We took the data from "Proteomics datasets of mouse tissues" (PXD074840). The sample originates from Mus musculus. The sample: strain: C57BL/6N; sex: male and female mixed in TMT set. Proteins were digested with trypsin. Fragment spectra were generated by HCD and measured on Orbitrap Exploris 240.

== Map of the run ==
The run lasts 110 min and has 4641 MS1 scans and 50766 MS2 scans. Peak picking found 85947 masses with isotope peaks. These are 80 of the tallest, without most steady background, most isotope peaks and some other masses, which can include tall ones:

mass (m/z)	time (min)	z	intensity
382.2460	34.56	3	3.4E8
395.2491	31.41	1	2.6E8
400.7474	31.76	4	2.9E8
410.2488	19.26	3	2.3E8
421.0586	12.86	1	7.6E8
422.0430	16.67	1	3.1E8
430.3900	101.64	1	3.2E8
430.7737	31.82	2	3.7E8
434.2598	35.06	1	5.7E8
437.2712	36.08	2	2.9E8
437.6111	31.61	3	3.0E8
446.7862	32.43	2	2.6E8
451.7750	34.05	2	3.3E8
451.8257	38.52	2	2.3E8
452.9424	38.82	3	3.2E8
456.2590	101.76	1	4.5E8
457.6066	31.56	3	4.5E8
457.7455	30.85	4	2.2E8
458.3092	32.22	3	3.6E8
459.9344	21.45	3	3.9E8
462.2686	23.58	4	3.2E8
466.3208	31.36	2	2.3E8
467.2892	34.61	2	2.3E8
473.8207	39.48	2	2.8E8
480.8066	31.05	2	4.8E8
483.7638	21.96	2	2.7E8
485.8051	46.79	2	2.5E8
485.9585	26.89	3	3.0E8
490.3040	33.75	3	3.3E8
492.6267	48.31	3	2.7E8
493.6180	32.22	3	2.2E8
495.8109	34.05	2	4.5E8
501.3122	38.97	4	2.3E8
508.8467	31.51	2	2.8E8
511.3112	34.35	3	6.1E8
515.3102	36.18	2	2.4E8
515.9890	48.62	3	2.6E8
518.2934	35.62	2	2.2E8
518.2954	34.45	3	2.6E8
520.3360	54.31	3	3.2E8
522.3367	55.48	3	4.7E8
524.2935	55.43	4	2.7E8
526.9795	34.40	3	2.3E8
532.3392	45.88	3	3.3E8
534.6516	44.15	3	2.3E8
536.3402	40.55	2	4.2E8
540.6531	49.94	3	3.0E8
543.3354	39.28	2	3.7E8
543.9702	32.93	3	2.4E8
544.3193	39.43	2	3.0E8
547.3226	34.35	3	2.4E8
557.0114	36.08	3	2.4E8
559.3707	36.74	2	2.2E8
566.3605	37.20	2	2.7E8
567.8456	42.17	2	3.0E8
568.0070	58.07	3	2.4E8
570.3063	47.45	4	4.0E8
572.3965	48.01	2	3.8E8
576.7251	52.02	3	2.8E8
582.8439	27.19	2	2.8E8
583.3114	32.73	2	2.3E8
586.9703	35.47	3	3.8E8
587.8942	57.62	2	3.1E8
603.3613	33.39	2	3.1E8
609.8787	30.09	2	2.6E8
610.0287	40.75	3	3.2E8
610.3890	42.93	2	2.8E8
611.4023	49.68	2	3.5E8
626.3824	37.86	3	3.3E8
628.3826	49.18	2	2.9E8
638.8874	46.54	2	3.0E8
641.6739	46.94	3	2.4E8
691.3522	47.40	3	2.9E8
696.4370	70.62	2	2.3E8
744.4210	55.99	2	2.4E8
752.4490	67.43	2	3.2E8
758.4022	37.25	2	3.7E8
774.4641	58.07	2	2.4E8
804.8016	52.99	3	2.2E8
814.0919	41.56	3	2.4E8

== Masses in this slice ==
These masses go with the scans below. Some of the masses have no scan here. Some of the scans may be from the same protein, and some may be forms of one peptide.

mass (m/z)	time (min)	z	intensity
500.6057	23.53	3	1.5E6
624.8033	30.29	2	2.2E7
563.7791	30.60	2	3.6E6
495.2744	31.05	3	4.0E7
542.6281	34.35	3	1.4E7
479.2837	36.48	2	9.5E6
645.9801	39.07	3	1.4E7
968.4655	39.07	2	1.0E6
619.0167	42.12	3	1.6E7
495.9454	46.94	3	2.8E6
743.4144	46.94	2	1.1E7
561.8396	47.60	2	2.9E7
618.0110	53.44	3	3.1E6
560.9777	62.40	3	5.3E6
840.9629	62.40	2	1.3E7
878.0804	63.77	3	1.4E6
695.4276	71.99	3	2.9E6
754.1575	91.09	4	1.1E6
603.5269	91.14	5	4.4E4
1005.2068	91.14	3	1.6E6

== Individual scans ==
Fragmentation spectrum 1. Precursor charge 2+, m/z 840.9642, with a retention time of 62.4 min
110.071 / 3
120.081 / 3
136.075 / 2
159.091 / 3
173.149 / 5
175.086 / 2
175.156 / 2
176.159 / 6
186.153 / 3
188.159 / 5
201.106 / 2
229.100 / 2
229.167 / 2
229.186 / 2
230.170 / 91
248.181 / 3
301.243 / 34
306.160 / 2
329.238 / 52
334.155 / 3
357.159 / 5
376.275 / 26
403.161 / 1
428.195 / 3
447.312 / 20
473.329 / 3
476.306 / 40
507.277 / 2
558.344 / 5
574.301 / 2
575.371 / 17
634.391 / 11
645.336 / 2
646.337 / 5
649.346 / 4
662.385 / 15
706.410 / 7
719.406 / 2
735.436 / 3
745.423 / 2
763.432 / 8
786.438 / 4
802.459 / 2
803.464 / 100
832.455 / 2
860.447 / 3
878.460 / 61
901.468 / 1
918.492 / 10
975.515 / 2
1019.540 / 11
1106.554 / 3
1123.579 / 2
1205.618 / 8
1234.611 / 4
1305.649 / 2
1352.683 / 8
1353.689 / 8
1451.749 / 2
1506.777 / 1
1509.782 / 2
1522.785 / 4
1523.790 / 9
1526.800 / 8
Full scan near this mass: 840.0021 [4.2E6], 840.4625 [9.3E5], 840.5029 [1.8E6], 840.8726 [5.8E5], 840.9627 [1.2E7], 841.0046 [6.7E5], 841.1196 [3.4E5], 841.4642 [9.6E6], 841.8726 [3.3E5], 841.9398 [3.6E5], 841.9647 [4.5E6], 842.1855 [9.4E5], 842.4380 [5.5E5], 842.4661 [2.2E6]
Assignments: Imm-F (120.081); Imm-W (159.091); internal PM-CO (201.106); internal PM (229.100); tag ion (230.170); a1 (301.243); internal FW-CO (306.160); b1 (329.238); internal FW (334.155); internal PMQ (357.159); y1 (376.275); internal WTD (403.161); internal PMQA (428.195); y2 (447.312); b2 (476.306); y3-NH3 (558.344); y3 (575.371); a3 (634.391); b3 (662.385); y4 (706.410); a4 (735.436); b4-H2O (745.423); b4 (763.432); y5-NH3 (786.438); y5 (803.464); prec-NH3 2+ (832.455); b5-H2O (860.447); b5 (878.460); y6-NH3 (901.468); y6 (918.492); b6 (975.515); y7 (1019.540); b7 (1106.554); y8 (1205.618); b8 (1234.611); b9 (1305.649); y9 (1352.683); y9 isotope (1353.689)
Putative peptide: (tmt)-VFWTDPMQAK(tmt)
Confidence: very strong, 99%
Source protein: Low-density lipoprotein receptor-related protein 2 (Lrp2, A2ARV4)

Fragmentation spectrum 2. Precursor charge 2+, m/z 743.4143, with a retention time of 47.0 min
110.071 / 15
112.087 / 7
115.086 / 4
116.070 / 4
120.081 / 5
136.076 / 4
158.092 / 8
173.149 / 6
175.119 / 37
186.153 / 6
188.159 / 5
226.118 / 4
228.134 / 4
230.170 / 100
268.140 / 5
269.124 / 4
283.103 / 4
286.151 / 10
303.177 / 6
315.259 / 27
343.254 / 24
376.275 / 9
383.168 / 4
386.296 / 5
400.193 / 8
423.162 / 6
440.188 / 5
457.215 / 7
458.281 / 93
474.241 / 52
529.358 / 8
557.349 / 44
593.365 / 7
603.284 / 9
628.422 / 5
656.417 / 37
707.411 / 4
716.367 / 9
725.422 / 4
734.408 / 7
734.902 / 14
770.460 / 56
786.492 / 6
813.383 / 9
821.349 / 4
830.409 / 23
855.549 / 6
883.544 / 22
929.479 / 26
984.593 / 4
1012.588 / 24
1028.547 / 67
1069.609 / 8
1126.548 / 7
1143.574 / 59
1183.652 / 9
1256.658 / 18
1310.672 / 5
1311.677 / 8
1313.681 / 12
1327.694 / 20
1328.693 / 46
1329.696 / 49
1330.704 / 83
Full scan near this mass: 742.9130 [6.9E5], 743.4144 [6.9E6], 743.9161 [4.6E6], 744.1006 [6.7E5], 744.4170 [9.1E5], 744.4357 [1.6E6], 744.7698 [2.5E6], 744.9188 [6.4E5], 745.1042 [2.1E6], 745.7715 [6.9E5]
Assignments: Imm-R-NH3 (112.087); y1-NH3 (158.092); y1 (175.119); internal NL (228.134); tag ion (230.170); y2-NH3 (286.151); y2 (303.177); a1 (315.259); b1 (343.254); y3-NH3 (400.193); y4-NH3 (457.215); b2 (458.281); y4 (474.241); a3 (529.358); b3 (557.349); y5 (603.284); a4 (628.422); b4 (656.417); y6 (716.367); prec-H2O 2+ (734.408); prec-NH3 2+ (734.902); b5 (770.460); y7-NH3 (813.383); y7 (830.409); a6 (855.549); b6 (883.544); y8 (929.479); a7 (984.593); b7 (1012.588); y9 (1028.547); b8 (1069.609); y10-NH3 (1126.548); y10 (1143.574); b9 (1183.652)
Putative peptide: (tmt)-IDVVNLEGNQR
Confidence: very strong, 99%
Source protein: Low-density lipoprotein receptor-related protein 2 (Lrp2, A2ARV4)

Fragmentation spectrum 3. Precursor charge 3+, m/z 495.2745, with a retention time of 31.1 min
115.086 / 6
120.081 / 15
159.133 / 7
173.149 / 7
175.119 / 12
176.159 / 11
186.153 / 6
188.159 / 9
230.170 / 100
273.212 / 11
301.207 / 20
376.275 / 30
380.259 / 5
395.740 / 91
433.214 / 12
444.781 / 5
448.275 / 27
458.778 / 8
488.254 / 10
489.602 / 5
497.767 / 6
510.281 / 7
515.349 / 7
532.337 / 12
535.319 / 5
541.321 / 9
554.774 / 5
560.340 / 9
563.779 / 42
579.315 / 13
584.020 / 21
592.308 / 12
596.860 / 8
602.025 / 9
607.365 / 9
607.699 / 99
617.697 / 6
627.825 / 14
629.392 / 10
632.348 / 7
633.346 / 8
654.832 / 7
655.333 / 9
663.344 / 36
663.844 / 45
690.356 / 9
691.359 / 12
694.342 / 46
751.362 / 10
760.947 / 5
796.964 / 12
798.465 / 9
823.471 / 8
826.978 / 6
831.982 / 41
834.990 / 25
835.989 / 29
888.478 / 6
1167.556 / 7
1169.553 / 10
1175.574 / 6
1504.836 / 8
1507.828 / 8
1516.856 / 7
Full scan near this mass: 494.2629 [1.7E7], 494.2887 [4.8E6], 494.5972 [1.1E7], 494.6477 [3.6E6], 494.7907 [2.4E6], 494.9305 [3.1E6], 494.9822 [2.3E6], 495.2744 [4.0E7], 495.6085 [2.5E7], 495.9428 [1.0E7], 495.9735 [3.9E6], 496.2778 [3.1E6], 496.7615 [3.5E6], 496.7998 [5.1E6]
Assignments: Imm-F (120.081); tag ion (230.170); a1 (273.212); b1 (301.207); y1 (376.275); y5 2+ (395.740); b2 (448.275); prec-NH3 3+ (489.602); y2-NH3 (515.349); b8 2+ (554.774); b3 (579.315); y8 2+ (592.308); y3-NH3 (629.392); b4 (694.342); b5 (751.362); y6-NH3 (888.478)
Putative peptide: (tmt)-AFMDGSNRK(tmt)
Confidence: very strong, 99%
Source protein: Low-density lipoprotein receptor-related protein 2 (Lrp2, A2ARV4)

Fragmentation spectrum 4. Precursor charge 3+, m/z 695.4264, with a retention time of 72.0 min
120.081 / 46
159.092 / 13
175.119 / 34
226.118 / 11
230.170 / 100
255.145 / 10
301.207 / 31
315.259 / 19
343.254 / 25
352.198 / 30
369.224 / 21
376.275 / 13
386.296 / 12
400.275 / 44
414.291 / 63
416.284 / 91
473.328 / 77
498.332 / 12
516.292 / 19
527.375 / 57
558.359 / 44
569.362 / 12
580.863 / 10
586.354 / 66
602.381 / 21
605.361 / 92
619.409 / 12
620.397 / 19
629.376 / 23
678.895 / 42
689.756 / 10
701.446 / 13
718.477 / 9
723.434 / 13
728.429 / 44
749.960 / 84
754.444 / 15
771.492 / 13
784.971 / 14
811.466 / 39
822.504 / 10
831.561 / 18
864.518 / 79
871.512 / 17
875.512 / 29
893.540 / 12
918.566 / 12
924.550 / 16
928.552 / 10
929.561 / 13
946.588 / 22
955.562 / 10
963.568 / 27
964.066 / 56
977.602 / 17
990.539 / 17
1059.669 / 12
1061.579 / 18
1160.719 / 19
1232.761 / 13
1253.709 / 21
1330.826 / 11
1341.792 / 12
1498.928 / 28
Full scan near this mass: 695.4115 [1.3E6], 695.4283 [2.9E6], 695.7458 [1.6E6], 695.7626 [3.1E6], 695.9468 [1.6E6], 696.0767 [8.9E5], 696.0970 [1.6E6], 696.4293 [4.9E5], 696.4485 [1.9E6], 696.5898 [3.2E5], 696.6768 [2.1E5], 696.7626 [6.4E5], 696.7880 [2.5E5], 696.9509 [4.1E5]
Assignments: Imm-W (159.092); y1 (175.119); internal PAG (226.118); tag ion (230.170); a1 (315.259); b1 (343.254); b2 (400.275); y5 2+ (416.284); a3 (558.359); y8 2+ (580.863); b3 (586.354); y3-NH3 (602.381); y3 (619.409); prec-NH3 3+ (689.756); y4 (718.477); y12 2+ (749.960); b5 (754.444); b6 (811.466); y5 (831.561); y14 2+ (871.512); b7 (924.550); y6-NH3 (929.561); y6 (946.588); y7 (1059.669); y8 (1160.719); b10 (1253.709); y10 (1330.826)
Putative peptide: (tmt)-LGWPAGITLDLVSK(tmt)R
Confidence: very strong, 99%
Source protein: Low-density lipoprotein receptor-related protein 2 (Lrp2, A2ARV4)
Likely interfering peptide: (tmt)-AILPFFPK(tmt), 2+, precursor 695.95. Ions: y1 (376.275); b2 (414.291); y2 (473.328); b3 (527.375); y3 (620.397); b5 (771.492); y5 (864.518); b6 (918.566); y6 (977.602)

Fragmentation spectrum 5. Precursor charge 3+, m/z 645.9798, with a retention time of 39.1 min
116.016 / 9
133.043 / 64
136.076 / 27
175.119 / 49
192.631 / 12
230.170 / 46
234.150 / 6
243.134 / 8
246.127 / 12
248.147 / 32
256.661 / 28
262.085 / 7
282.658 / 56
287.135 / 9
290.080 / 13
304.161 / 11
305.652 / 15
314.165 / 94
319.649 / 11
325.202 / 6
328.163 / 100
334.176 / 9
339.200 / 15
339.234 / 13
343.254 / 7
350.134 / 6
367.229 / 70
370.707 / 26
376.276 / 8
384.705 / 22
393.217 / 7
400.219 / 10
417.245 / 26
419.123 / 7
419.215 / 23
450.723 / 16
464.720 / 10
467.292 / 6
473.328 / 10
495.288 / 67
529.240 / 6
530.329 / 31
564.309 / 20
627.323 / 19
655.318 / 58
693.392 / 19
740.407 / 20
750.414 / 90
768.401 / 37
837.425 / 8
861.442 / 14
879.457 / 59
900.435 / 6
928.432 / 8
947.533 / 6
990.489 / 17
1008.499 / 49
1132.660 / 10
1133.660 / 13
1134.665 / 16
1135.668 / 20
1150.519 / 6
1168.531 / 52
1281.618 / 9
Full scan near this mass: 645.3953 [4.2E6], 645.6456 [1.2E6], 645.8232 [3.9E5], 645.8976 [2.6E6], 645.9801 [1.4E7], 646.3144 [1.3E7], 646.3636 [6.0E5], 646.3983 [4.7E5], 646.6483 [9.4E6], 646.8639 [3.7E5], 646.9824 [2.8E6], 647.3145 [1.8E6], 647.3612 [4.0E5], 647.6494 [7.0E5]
Assignments: Imm-C(cam) (133.043); Imm-Y (136.076); y1 (175.119); tag ion (230.170); internal LE (243.134); b2 2+ (248.147); y4-H2O 2+ (256.661); internal C(cam)E-CO (262.085); y2-NH3 (287.135); internal C(cam)E (290.080); y2 (304.161); b3-NH3 2+ (319.649); b3 2+ (328.163); internal GYI (334.176); a1 (339.234); internal EGY (350.134); b1 (367.229); b4 2+ (384.705); y3-NH3 (400.219); y3 (417.245); internal C(cam)EE (419.123); b5 2+ (464.720); a2 (467.292); b2 (495.288); b6 2+ (529.240); y4 (530.329); a3 (627.323); b3 (655.318); y5 (693.392); a4 (740.407); y6 (750.414); b4 (768.401); y7-H2O (861.442); y7 (879.457); a5 (900.435); b5 (928.432); y8-H2O (990.489); y8 (1008.499); y9-H2O (1150.519); y9 (1168.531); y10 (1281.618)
Putative peptide: (tmt)-HQC(cam)LC(cam)EEGYILER
Confidence: very strong, 99%
Source protein: Low-density lipoprotein receptor-related protein 2 (Lrp2, A2ARV4)

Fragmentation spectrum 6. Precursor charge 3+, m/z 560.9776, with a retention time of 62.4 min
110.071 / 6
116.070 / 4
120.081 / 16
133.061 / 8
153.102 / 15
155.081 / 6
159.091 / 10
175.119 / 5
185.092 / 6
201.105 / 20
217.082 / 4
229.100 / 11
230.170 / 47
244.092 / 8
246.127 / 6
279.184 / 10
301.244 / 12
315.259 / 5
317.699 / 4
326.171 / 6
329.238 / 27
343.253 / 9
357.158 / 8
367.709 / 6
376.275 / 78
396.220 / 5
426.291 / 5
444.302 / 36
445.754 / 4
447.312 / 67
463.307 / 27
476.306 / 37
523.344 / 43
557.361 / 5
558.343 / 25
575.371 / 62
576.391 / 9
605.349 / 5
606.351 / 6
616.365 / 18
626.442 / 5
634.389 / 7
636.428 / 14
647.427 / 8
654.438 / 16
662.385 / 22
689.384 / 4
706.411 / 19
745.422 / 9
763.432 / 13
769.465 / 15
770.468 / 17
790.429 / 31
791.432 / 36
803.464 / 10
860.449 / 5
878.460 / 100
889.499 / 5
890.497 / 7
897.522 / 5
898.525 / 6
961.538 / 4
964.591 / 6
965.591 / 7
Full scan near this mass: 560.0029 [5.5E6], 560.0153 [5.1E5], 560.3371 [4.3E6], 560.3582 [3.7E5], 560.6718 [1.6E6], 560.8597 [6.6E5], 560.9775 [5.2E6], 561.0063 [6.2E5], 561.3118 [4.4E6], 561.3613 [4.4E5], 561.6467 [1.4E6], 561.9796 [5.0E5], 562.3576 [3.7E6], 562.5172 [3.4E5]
Same neutral mass as scan 1, in a different charge state and at about the same time. Shared peaks include that scan's b3, b4, b5, y1, y2, y3, y4 and y5.
Assignments: Imm-F (120.081); Imm-W (159.091); internal PM-CO (201.105); internal TD (217.082); internal PM (229.100); tag ion (230.170); a1 (301.244); b1 (329.238); internal PMQ (357.158); y1 (376.275); y2 (447.312); b2 (476.306); y3-H2O (557.361); y3-NH3 (558.343); y3 (575.371); a3 (634.389); b3 (662.385); y4-NH3 (689.384); y4 (706.411); b4-H2O (745.422); b4 (763.432); y5 (803.464); b5-H2O (860.449); b5 (878.460)
Putative peptide: (tmt)-VFWTDPMQAK(tmt)
Confidence: very strong, 99%
Source protein: Low-density lipoprotein receptor-related protein 2 (Lrp2, A2ARV4)
Likely interfering peptide: (tmt)-DFLAGGVAAAISK(tmt), 3+, precursor 560.00. Ions: y2 (463.307); y3 (576.391); b3 (605.349); y4 (647.427); b6 (790.429); b7 (889.499)

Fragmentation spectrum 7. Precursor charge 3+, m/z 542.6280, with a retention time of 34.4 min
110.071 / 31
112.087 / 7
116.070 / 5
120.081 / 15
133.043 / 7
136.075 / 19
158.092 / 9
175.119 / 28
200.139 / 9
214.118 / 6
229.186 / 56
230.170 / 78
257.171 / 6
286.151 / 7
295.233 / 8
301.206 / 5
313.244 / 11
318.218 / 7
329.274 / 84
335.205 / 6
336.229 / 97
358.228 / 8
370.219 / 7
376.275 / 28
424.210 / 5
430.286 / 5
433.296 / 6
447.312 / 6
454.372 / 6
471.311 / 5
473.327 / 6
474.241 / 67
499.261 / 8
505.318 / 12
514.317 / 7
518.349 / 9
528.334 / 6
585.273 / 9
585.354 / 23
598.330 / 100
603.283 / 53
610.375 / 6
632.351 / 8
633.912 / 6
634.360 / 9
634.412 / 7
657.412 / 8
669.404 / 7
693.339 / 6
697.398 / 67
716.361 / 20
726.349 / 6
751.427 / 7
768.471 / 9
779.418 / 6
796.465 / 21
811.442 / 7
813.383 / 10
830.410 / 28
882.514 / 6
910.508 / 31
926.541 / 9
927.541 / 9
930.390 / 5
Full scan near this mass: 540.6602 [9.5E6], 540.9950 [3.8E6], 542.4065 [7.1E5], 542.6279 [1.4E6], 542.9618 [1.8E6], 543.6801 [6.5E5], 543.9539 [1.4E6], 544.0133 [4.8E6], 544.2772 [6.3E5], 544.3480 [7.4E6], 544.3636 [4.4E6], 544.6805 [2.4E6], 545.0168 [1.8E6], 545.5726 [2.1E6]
Relative to scan 2, the neutral mass is about 140.05 Da heavier. Shared peaks include that scan's y1, y4, y5, y6 and y7. Moved by the same mass: that scan's b2 to 598.330 (b5 here), b3 to 697.398 (b6 here), b4 to 796.465 (b7 here), b5 to 910.508 (b8 here).
Assignments: Imm-R-NH3 (112.087); y1-NH3 (158.092); y1 (175.119); b2 (214.118); y2-NH3 (286.151); b3 (370.219); y4 (474.241); internal NRID (499.261); y5-H2O (585.273); b5 (598.330); y5 (603.283); a6 (669.404); b6 (697.398); y6 (716.361); a7 (768.471); b7 (796.465); y7-NH3 (813.383); y7 (830.410); a8 (882.514); b8 (910.508)
Putative peptide: VNRIDVVNLEGNQR
Confidence: very strong, 99%
Source protein: Low-density lipoprotein receptor-related protein 2 (Lrp2, A2ARV4)

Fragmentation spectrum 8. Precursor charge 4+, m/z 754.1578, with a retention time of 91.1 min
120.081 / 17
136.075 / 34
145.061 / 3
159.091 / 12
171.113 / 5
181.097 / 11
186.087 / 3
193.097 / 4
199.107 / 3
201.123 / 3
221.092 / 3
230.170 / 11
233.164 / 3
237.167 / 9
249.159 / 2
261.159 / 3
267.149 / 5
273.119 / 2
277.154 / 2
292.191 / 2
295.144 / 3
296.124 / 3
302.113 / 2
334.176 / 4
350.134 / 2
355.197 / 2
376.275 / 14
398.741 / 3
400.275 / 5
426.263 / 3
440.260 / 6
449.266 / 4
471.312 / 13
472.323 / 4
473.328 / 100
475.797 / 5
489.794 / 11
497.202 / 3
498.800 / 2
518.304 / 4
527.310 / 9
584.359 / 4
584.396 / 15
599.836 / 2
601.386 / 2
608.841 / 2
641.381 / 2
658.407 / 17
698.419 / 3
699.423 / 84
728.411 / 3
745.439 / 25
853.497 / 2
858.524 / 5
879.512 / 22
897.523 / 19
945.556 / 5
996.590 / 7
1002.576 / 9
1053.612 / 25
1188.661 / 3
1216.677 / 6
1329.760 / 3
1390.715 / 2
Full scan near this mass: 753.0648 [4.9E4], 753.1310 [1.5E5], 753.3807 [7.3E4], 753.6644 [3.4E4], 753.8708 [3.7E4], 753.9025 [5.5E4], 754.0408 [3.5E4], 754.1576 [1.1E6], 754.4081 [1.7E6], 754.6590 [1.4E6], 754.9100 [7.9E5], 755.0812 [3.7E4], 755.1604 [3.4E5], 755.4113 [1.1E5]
Assignments: Imm-F (120.081); Imm-Y (136.075); internal GS (145.061); Imm-W (159.091); internal PT-CO (171.113); internal PT-H2O (181.097); internal GQ (186.087); internal GY-CO (193.097); internal PT (199.107); internal TV (201.123); internal GY (221.092); tag ion (230.170); internal LF-CO (233.164); y2 2+ (237.167); internal YL-CO (249.159); internal LF (261.159); internal FF-CO (267.149); internal SGQ (273.119); internal YL (277.154); internal FF (295.144); internal DW (302.113); internal GYL (334.176); internal FSD (350.134); internal PTVG (355.197); y1 (376.275); b2 (400.275); b3 (471.312); y2 (473.328); internal FFSD (497.202); y3-NH3 (584.359); b4 (584.396); y3 (601.386); y4-NH3 (641.381); y4 (658.407); b5 (699.423); y5-NH3 (728.411); y5 (745.439); y6 (858.524); b7-H2O (879.512); b7 (897.523); y7 (945.556); b8 (996.590); y8 (1002.576); b9 (1053.612); y9 (1188.661); b10 (1216.677); b11 (1329.760); y11 (1390.715)
Putative peptide: (tmt)-GIALDPTVGYLFFSDWGSLSGQPK(tmt)
Confidence: very strong, 99%
Source protein: Low-density lipoprotein receptor-related protein 2 (Lrp2, A2ARV4)

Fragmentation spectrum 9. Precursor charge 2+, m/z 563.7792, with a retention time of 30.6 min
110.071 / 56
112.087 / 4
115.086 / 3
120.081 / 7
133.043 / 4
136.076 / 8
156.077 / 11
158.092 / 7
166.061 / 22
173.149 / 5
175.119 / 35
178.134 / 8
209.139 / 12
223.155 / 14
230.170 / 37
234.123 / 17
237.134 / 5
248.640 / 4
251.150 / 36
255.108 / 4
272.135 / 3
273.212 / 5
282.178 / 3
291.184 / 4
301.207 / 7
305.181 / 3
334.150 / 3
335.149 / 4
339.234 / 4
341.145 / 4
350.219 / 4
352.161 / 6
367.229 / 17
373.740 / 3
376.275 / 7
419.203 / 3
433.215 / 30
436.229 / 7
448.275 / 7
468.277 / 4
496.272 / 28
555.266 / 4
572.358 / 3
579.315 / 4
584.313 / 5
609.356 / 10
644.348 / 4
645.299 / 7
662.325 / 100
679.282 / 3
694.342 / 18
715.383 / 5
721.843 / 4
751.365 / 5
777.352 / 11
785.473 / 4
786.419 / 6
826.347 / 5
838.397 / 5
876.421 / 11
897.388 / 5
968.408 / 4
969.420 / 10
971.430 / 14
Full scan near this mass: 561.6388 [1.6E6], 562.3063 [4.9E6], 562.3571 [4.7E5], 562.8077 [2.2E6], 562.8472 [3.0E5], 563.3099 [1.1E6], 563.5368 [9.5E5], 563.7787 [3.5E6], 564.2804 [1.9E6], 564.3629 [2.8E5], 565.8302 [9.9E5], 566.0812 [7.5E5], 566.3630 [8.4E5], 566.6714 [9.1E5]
Compared with scan 3, the neutral mass is about 357.26 Da lighter. Recurring here: that scan's b1, b2, b3, b4 and b5.
Assignments: Imm-R-NH3 (112.087); Imm-F (120.081); y1-NH3 (158.092); y1 (175.119); tag ion (230.170); y2-NH3 (272.135); a1 (273.212); b1 (301.207); y4 (433.215); b2 (448.275); prec-NH3 2+ (555.266); b3 (579.315); y6 (679.282); b4 (694.342); b5 (751.365); y7 (826.347); b6 (838.397)
Putative peptide: (tmt)-AFMDGSNR
Confidence: very strong, 99%
Source protein: Low-density lipoprotein receptor-related protein 2 (Lrp2, A2ARV4)

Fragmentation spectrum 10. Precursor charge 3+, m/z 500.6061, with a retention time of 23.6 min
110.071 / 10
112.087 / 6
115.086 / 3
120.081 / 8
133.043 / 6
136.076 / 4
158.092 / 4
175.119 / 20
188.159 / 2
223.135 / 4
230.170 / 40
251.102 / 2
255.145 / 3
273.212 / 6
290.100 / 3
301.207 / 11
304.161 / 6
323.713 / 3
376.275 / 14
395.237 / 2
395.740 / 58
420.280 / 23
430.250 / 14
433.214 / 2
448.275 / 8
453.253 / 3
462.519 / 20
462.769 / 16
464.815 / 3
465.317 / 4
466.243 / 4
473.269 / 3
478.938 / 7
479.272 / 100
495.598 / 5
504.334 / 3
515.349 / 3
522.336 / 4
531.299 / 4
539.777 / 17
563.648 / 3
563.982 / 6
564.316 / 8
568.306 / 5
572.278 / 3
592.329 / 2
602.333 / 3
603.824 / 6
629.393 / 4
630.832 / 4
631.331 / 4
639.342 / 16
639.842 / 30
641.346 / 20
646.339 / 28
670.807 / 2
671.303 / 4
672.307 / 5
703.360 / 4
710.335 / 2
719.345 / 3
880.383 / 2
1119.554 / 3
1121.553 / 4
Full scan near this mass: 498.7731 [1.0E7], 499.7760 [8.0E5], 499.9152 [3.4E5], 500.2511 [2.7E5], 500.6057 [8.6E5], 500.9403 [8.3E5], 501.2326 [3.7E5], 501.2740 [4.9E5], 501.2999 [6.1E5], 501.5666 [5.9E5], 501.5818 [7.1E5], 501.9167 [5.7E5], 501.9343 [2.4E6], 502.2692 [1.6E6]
Relative to scan 3, the neutral mass is about 15.99 Da heavier. The peaks in common include scan 3's b1, b2, y1 and y5 2+. Moved by the same mass: scan 3's b4 to 710.335.
Assignments: Imm-R-NH3 (112.087); Imm-F (120.081); tag ion (230.170); a1 (273.212); b1 (301.207); y3 2+ (323.713); y1 (376.275); y5 2+ (395.740); a2 (420.280); b2 (448.275); y6 2+ (453.253); prec-CH4SO 3+ (479.272); y2-NH3 (515.349); y3-NH3 (629.393); b4-CH4SO (646.339); b5-CH4SO (703.360); b4 (710.335)
Putative peptide: (tmt)-AFM(ox)DGSNRK(tmt)
Confidence: very strong, 99%
Source protein: Low-density lipoprotein receptor-related protein 2 (Lrp2, A2ARV4)

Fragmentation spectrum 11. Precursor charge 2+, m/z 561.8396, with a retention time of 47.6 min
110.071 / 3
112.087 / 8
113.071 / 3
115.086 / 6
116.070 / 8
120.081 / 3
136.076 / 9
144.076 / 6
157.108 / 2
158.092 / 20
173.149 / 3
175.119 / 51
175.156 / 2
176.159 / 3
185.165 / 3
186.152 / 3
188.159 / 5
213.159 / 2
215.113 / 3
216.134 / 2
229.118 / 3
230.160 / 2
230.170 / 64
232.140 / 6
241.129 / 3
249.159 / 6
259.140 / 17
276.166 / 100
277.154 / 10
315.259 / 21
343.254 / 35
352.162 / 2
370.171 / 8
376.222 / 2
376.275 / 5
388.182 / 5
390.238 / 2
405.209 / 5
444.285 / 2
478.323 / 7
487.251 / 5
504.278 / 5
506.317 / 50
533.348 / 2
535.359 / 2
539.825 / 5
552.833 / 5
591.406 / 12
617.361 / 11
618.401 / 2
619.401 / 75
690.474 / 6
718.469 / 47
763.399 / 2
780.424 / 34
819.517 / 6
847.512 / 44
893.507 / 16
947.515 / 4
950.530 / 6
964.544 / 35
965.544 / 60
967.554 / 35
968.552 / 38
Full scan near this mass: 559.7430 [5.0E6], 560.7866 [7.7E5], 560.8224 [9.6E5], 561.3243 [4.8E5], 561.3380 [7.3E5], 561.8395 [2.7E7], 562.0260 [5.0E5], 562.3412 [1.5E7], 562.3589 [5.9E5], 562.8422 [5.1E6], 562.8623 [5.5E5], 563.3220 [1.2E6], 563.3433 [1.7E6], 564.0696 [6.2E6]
Assignments: Imm-R-NH3 (112.087); Imm-Y (136.076); y1-H2O (157.108); y1-NH3 (158.092); y1 (175.119); internal LV-CO (185.165); internal LV (213.159); internal VE (229.118); tag ion (230.170); internal YL-CO (249.159); y2-NH3 (259.140); y2 (276.166); internal YL (277.154); a1 (315.259); b1 (343.254); internal YLV (376.222); y3-NH3 (388.182); y3 (405.209); a2 (478.323); y4-NH3 (487.251); y4 (504.278); b2 (506.317); prec-H2O 2+ (552.833); a3 (591.406); y5 (617.361); b3 (619.401); a4 (690.474); b4 (718.469); y6-NH3 (763.399); y6 (780.424); a5 (819.517); b5 (847.512)
Putative peptide: (tmt)-LYLVETR
Confidence: very strong, 99%
Source protein: Low-density lipoprotein receptor-related protein 2 (Lrp2, A2ARV4)

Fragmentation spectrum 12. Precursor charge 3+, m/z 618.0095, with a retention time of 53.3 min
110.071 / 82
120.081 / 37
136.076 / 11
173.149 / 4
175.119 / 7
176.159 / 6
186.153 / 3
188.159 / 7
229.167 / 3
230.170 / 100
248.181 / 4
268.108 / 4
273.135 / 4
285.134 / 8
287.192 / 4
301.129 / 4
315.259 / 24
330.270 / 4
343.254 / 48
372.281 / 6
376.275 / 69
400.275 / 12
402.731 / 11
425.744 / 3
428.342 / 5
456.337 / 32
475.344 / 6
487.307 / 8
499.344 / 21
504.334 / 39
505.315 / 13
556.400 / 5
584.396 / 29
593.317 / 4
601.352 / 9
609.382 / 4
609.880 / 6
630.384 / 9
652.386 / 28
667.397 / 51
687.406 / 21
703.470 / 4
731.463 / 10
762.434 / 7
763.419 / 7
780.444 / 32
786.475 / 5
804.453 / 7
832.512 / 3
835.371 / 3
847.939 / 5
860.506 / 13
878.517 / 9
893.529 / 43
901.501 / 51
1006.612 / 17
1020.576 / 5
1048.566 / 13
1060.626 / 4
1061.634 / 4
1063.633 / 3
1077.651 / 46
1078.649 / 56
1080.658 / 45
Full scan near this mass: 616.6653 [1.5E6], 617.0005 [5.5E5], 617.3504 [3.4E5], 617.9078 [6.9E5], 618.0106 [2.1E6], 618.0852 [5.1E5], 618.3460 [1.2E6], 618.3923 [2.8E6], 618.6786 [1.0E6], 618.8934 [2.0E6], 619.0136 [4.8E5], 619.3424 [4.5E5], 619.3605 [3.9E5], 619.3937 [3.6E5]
Assignments: Imm-H (110.071); Imm-F (120.081); Imm-Y (136.076); tag ion (230.170); internal HY-CO (273.135); internal FH (285.134); b1 (287.192); internal HY (301.129); a2 (372.281); y1 (376.275); b2 (400.275); y4 2+ (402.731); y2-NH3 (487.307); b3 (499.344); y2 (504.334); b9 2+ (593.317); b4 (630.384); y3 (667.397); b5 (687.406); b6 (786.475); y4 (804.453); b7 (901.501); a8 (1020.576); b8 (1048.566)
Putative peptide: (tmt)-GIVMGVDFHYQK(tmt)
Confidence: very strong, 99%
Source protein: Low-density lipoprotein receptor-related protein 2 (Lrp2, A2ARV4)

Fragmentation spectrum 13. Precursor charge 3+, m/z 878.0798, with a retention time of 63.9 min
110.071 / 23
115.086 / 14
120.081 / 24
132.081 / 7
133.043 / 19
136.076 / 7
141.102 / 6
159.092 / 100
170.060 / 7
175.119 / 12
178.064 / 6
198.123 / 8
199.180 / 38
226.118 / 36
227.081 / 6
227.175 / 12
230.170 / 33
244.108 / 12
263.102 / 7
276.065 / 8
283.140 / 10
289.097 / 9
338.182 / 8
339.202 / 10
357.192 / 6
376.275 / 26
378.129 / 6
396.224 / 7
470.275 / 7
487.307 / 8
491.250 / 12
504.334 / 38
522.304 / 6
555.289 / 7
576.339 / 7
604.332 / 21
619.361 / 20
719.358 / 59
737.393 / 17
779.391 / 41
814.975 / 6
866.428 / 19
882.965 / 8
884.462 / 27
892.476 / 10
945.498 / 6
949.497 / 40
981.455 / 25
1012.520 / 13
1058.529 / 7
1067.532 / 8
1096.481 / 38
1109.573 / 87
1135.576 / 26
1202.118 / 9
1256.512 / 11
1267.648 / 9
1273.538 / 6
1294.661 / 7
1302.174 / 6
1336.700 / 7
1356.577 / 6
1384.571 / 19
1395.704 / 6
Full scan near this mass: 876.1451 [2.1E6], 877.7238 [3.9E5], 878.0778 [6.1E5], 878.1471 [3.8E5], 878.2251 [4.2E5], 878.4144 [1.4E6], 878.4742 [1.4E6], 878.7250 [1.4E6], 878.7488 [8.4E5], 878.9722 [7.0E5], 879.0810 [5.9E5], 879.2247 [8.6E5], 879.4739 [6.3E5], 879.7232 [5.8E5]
Assignments: Imm-F (120.081); Imm-C(cam) (133.043); Imm-W (159.092); tag ion (230.170); internal WG (244.108); internal DF (263.102); internal DC(cam) (276.065); internal C(cam)Q (289.097); internal IWG (357.192); y1 (376.275); internal DFD (378.129); internal IWGI (470.275); y2-NH3 (487.307); b2 (491.250); y2 (504.334); a3 (576.339); b3 (604.332); y3 (619.361); b4 (719.358); y4 (779.391); b5 (866.428); y5 (892.476); y6 (949.497); b6 (981.455); b7 (1096.481); y7 (1135.576); b8 (1256.512); a9 (1356.577); b9 (1384.571)
Putative peptide: (tmt)-TC(cam)IDFDDC(cam)QIWGIC(cam)DQK(tmt)
Confidence: very strong, 99%
Source protein: Low-density lipoprotein receptor-related protein 2 (Lrp2, A2ARV4)

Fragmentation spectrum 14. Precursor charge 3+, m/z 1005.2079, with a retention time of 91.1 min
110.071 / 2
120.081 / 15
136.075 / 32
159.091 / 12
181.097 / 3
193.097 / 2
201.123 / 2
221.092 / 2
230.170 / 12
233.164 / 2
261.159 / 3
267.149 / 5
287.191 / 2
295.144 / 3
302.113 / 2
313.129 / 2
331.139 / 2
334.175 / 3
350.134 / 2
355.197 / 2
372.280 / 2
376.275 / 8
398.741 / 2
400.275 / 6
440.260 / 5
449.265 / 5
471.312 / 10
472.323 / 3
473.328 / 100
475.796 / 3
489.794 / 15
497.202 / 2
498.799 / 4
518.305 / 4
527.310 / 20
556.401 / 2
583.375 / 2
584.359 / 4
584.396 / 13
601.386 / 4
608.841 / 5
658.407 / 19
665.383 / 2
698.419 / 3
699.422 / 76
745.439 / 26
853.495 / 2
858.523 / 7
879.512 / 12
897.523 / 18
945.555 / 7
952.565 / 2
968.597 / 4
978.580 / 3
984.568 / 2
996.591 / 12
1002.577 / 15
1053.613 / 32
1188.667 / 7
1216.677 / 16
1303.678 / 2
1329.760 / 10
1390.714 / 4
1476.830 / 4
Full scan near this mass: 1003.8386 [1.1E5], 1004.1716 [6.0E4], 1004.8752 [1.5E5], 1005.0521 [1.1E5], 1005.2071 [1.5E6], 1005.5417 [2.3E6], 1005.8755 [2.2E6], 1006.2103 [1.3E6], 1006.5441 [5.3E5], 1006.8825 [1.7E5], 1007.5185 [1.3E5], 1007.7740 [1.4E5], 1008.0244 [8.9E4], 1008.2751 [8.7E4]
The same neutral mass as scan 8, at another charge and at about the same time. Recurring here: scan 8's y2, y3, y4, y5, y6, y7, y8 and y11.
Assignments: Imm-F (120.081); Imm-Y (136.075); Imm-W (159.091); internal GY-CO (193.097); internal TV (201.123); internal GY (221.092); tag ion (230.170); internal LF-CO (233.164); internal LF (261.159); internal FF-CO (267.149); b1 (287.191); internal FF (295.144); internal DW (302.113); internal WGS-H2O (313.129); internal WGS (331.139); internal GYL (334.175); internal FSD (350.134); internal PTVG (355.197); a2 (372.280); y1 (376.275); b2 (400.275); b3 (471.312); y2 (473.328); internal FFSD (497.202); a4 (556.401); y3-H2O (583.375); y3-NH3 (584.359); b4 (584.396); y3 (601.386); y4 (658.407); b5 (699.422); y5 (745.439); y6 (858.523); b7-H2O (879.512); b7 (897.523); y7 (945.555); a8 (968.597); b8-H2O (978.580); y8-H2O (984.568); b8 (996.591); y8 (1002.577); b9 (1053.613); b10 (1216.677); y10 (1303.678); b11 (1329.760); y11 (1390.714); b12 (1476.830)
Putative peptide: (tmt)-GIALDPTVGYLFFSDWGSLSGQPK(tmt)
Confidence: very strong, 99%
Source protein: Low-density lipoprotein receptor-related protein 2 (Lrp2, A2ARV4)

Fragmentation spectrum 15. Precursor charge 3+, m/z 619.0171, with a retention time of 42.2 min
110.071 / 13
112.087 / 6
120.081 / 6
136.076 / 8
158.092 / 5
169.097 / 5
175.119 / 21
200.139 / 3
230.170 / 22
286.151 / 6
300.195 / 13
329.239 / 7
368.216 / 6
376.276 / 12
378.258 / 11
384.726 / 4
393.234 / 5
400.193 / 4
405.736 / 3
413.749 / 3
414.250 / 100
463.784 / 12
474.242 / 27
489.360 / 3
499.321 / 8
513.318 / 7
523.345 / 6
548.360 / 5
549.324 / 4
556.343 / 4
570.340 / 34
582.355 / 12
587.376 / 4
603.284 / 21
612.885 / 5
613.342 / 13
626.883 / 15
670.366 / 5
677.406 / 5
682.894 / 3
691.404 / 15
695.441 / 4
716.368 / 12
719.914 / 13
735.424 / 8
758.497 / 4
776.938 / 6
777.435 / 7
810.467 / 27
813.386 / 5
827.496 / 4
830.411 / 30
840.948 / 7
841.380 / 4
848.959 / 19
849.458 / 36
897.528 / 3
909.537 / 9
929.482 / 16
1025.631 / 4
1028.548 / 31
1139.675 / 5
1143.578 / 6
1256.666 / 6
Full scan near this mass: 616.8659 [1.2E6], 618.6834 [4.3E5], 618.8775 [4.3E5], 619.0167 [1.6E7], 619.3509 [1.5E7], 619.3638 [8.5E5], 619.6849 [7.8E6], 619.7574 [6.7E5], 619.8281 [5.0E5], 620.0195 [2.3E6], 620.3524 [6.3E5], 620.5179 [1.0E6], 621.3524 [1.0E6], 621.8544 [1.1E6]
Compared with scan 7, the neutral mass is about 229.17 Da heavier. Recurring here: scan 7's y1, y4, y5, y6 and y7. Moved by the same mass: that scan's b5 to 827.496, b7 to 1025.631, b8 to 1139.675.
Assignments: Imm-R-NH3 (112.087); y1-NH3 (158.092); y1 (175.119); tag ion (230.170); y2-NH3 (286.151); b3 2+ (300.195); b1 (329.239); y3-NH3 (400.193); b5-NH3 2+ (405.736); b5 2+ (414.250); b6 2+ (463.784); y4 (474.242); b7 2+ (513.318); b8 2+ (570.340); b3-NH3 (582.355); y5 (603.284); prec-NH3 3+ (613.342); b9 2+ (626.883); b10-NH3 2+ (682.894); b10 2+ (691.404); b4-NH3 (695.441); y6 (716.368); b11 2+ (719.914); b12 2+ (776.938); b12 2+ isotope (777.435); b5-NH3 (810.467); y7-NH3 (813.386); b5 (827.496); y7 (830.411); b6-NH3 (909.537); y8 (929.482); b7 (1025.631); y9 (1028.548); b8 (1139.675); y10 (1143.578); y11 (1256.666)
Putative peptide: (tmt)-VNRIDVVNLEGNQR
Confidence: very strong, 99%
Source protein: Low-density lipoprotein receptor-related protein 2 (Lrp2, A2ARV4)

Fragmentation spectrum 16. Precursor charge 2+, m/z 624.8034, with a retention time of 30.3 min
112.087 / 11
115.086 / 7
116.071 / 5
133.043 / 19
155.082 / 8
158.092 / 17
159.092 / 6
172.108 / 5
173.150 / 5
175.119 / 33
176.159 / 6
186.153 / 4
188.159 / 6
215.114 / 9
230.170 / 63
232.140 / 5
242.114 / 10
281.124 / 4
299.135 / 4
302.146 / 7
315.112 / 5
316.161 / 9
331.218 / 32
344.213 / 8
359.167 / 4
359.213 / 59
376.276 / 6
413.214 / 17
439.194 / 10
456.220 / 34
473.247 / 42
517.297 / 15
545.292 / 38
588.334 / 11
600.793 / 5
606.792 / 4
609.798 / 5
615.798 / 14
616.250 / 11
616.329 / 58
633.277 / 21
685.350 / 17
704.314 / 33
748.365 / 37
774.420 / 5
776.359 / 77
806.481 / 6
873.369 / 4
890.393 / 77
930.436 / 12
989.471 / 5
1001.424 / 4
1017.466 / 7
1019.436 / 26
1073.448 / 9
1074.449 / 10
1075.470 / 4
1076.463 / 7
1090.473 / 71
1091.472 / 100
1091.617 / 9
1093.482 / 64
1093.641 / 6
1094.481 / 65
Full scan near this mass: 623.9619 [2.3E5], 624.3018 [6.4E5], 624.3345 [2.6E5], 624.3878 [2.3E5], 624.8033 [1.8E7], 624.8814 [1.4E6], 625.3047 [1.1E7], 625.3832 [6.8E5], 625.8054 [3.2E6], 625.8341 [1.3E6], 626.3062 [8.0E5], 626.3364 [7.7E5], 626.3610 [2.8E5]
Assignments: Imm-R-NH3 (112.087); Imm-C(cam) (133.043); internal PG (155.082); y1-NH3 (158.092); Imm-W (159.092); y1 (175.119); y2-NH3 (215.114); tag ion (230.170); y2 (232.140); internal PGS (242.114); internal PGSG (299.135); y3-NH3 (302.146); internal C(cam)PG (315.112); a1 (331.218); y4-NH3 (359.167); b1 (359.213); y5-NH3 (456.220); y5 (473.247); a2 (517.297); b2 (545.292); a3 (588.334); prec-H2O 2+ (615.798); y6-NH3 (616.250); b3 (616.329); y6 (633.277); y7 (704.314); a4 (748.365); b4 (776.359); y8-NH3 (873.369); y8 (890.393); b6 (930.436); a7 (989.471); b7 (1017.466)
Putative peptide: (tmt)-EWAC(cam)PGSGR
Confidence: very strong, 99%
Source protein: Low-density lipoprotein receptor-related protein 2 (Lrp2, A2ARV4)

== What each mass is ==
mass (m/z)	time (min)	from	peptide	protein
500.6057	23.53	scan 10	(tmt)-AFM(ox)DGSNRK(tmt)	Lrp2
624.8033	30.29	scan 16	(tmt)-EWAC(cam)PGSGR	Lrp2
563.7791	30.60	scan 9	(tmt)-AFMDGSNR	Lrp2
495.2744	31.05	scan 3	(tmt)-AFMDGSNRK(tmt)	Lrp2
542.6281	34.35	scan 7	VNRIDVVNLEGNQR	Lrp2
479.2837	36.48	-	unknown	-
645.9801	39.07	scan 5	(tmt)-HQC(cam)LC(cam)EEGYILER	Lrp2
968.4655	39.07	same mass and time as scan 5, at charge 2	(tmt)-HQC(cam)LC(cam)EEGYILER	Lrp2
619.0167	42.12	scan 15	(tmt)-VNRIDVVNLEGNQR	Lrp2
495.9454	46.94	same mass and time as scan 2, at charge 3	(tmt)-IDVVNLEGNQR	Lrp2
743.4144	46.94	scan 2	(tmt)-IDVVNLEGNQR	Lrp2
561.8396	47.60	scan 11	(tmt)-LYLVETR	Lrp2
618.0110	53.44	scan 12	(tmt)-GIVMGVDFHYQK(tmt)	Lrp2
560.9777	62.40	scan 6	(tmt)-VFWTDPMQAK(tmt)	Lrp2
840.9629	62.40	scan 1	(tmt)-VFWTDPMQAK(tmt)	Lrp2
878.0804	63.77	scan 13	(tmt)-TC(cam)IDFDDC(cam)QIWGIC(cam)DQK(tmt)	Lrp2
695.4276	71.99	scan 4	(tmt)-LGWPAGITLDLVSK(tmt)R	Lrp2
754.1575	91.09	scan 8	(tmt)-GIALDPTVGYLFFSDWGSLSGQPK(tmt)	Lrp2
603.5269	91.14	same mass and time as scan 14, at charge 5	(tmt)-GIALDPTVGYLFFSDWGSLSGQPK(tmt)	Lrp2
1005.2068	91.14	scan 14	(tmt)-GIALDPTVGYLFFSDWGSLSGQPK(tmt)	Lrp2

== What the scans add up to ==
- Scans 1, 2, 3, 4, 5, 6, 7, 8, 9, 10, 11, 12, 13, 14, 15 and 16: 12 peptides of Low-density lipoprotein receptor-related protein 2 (Lrp2, A2ARV4). These scans cover residues 269-277, 344-360, 368-380, 423-434, 437-446, 480-500, 513-536, 540-548 and 555-569 of its 4660 residues.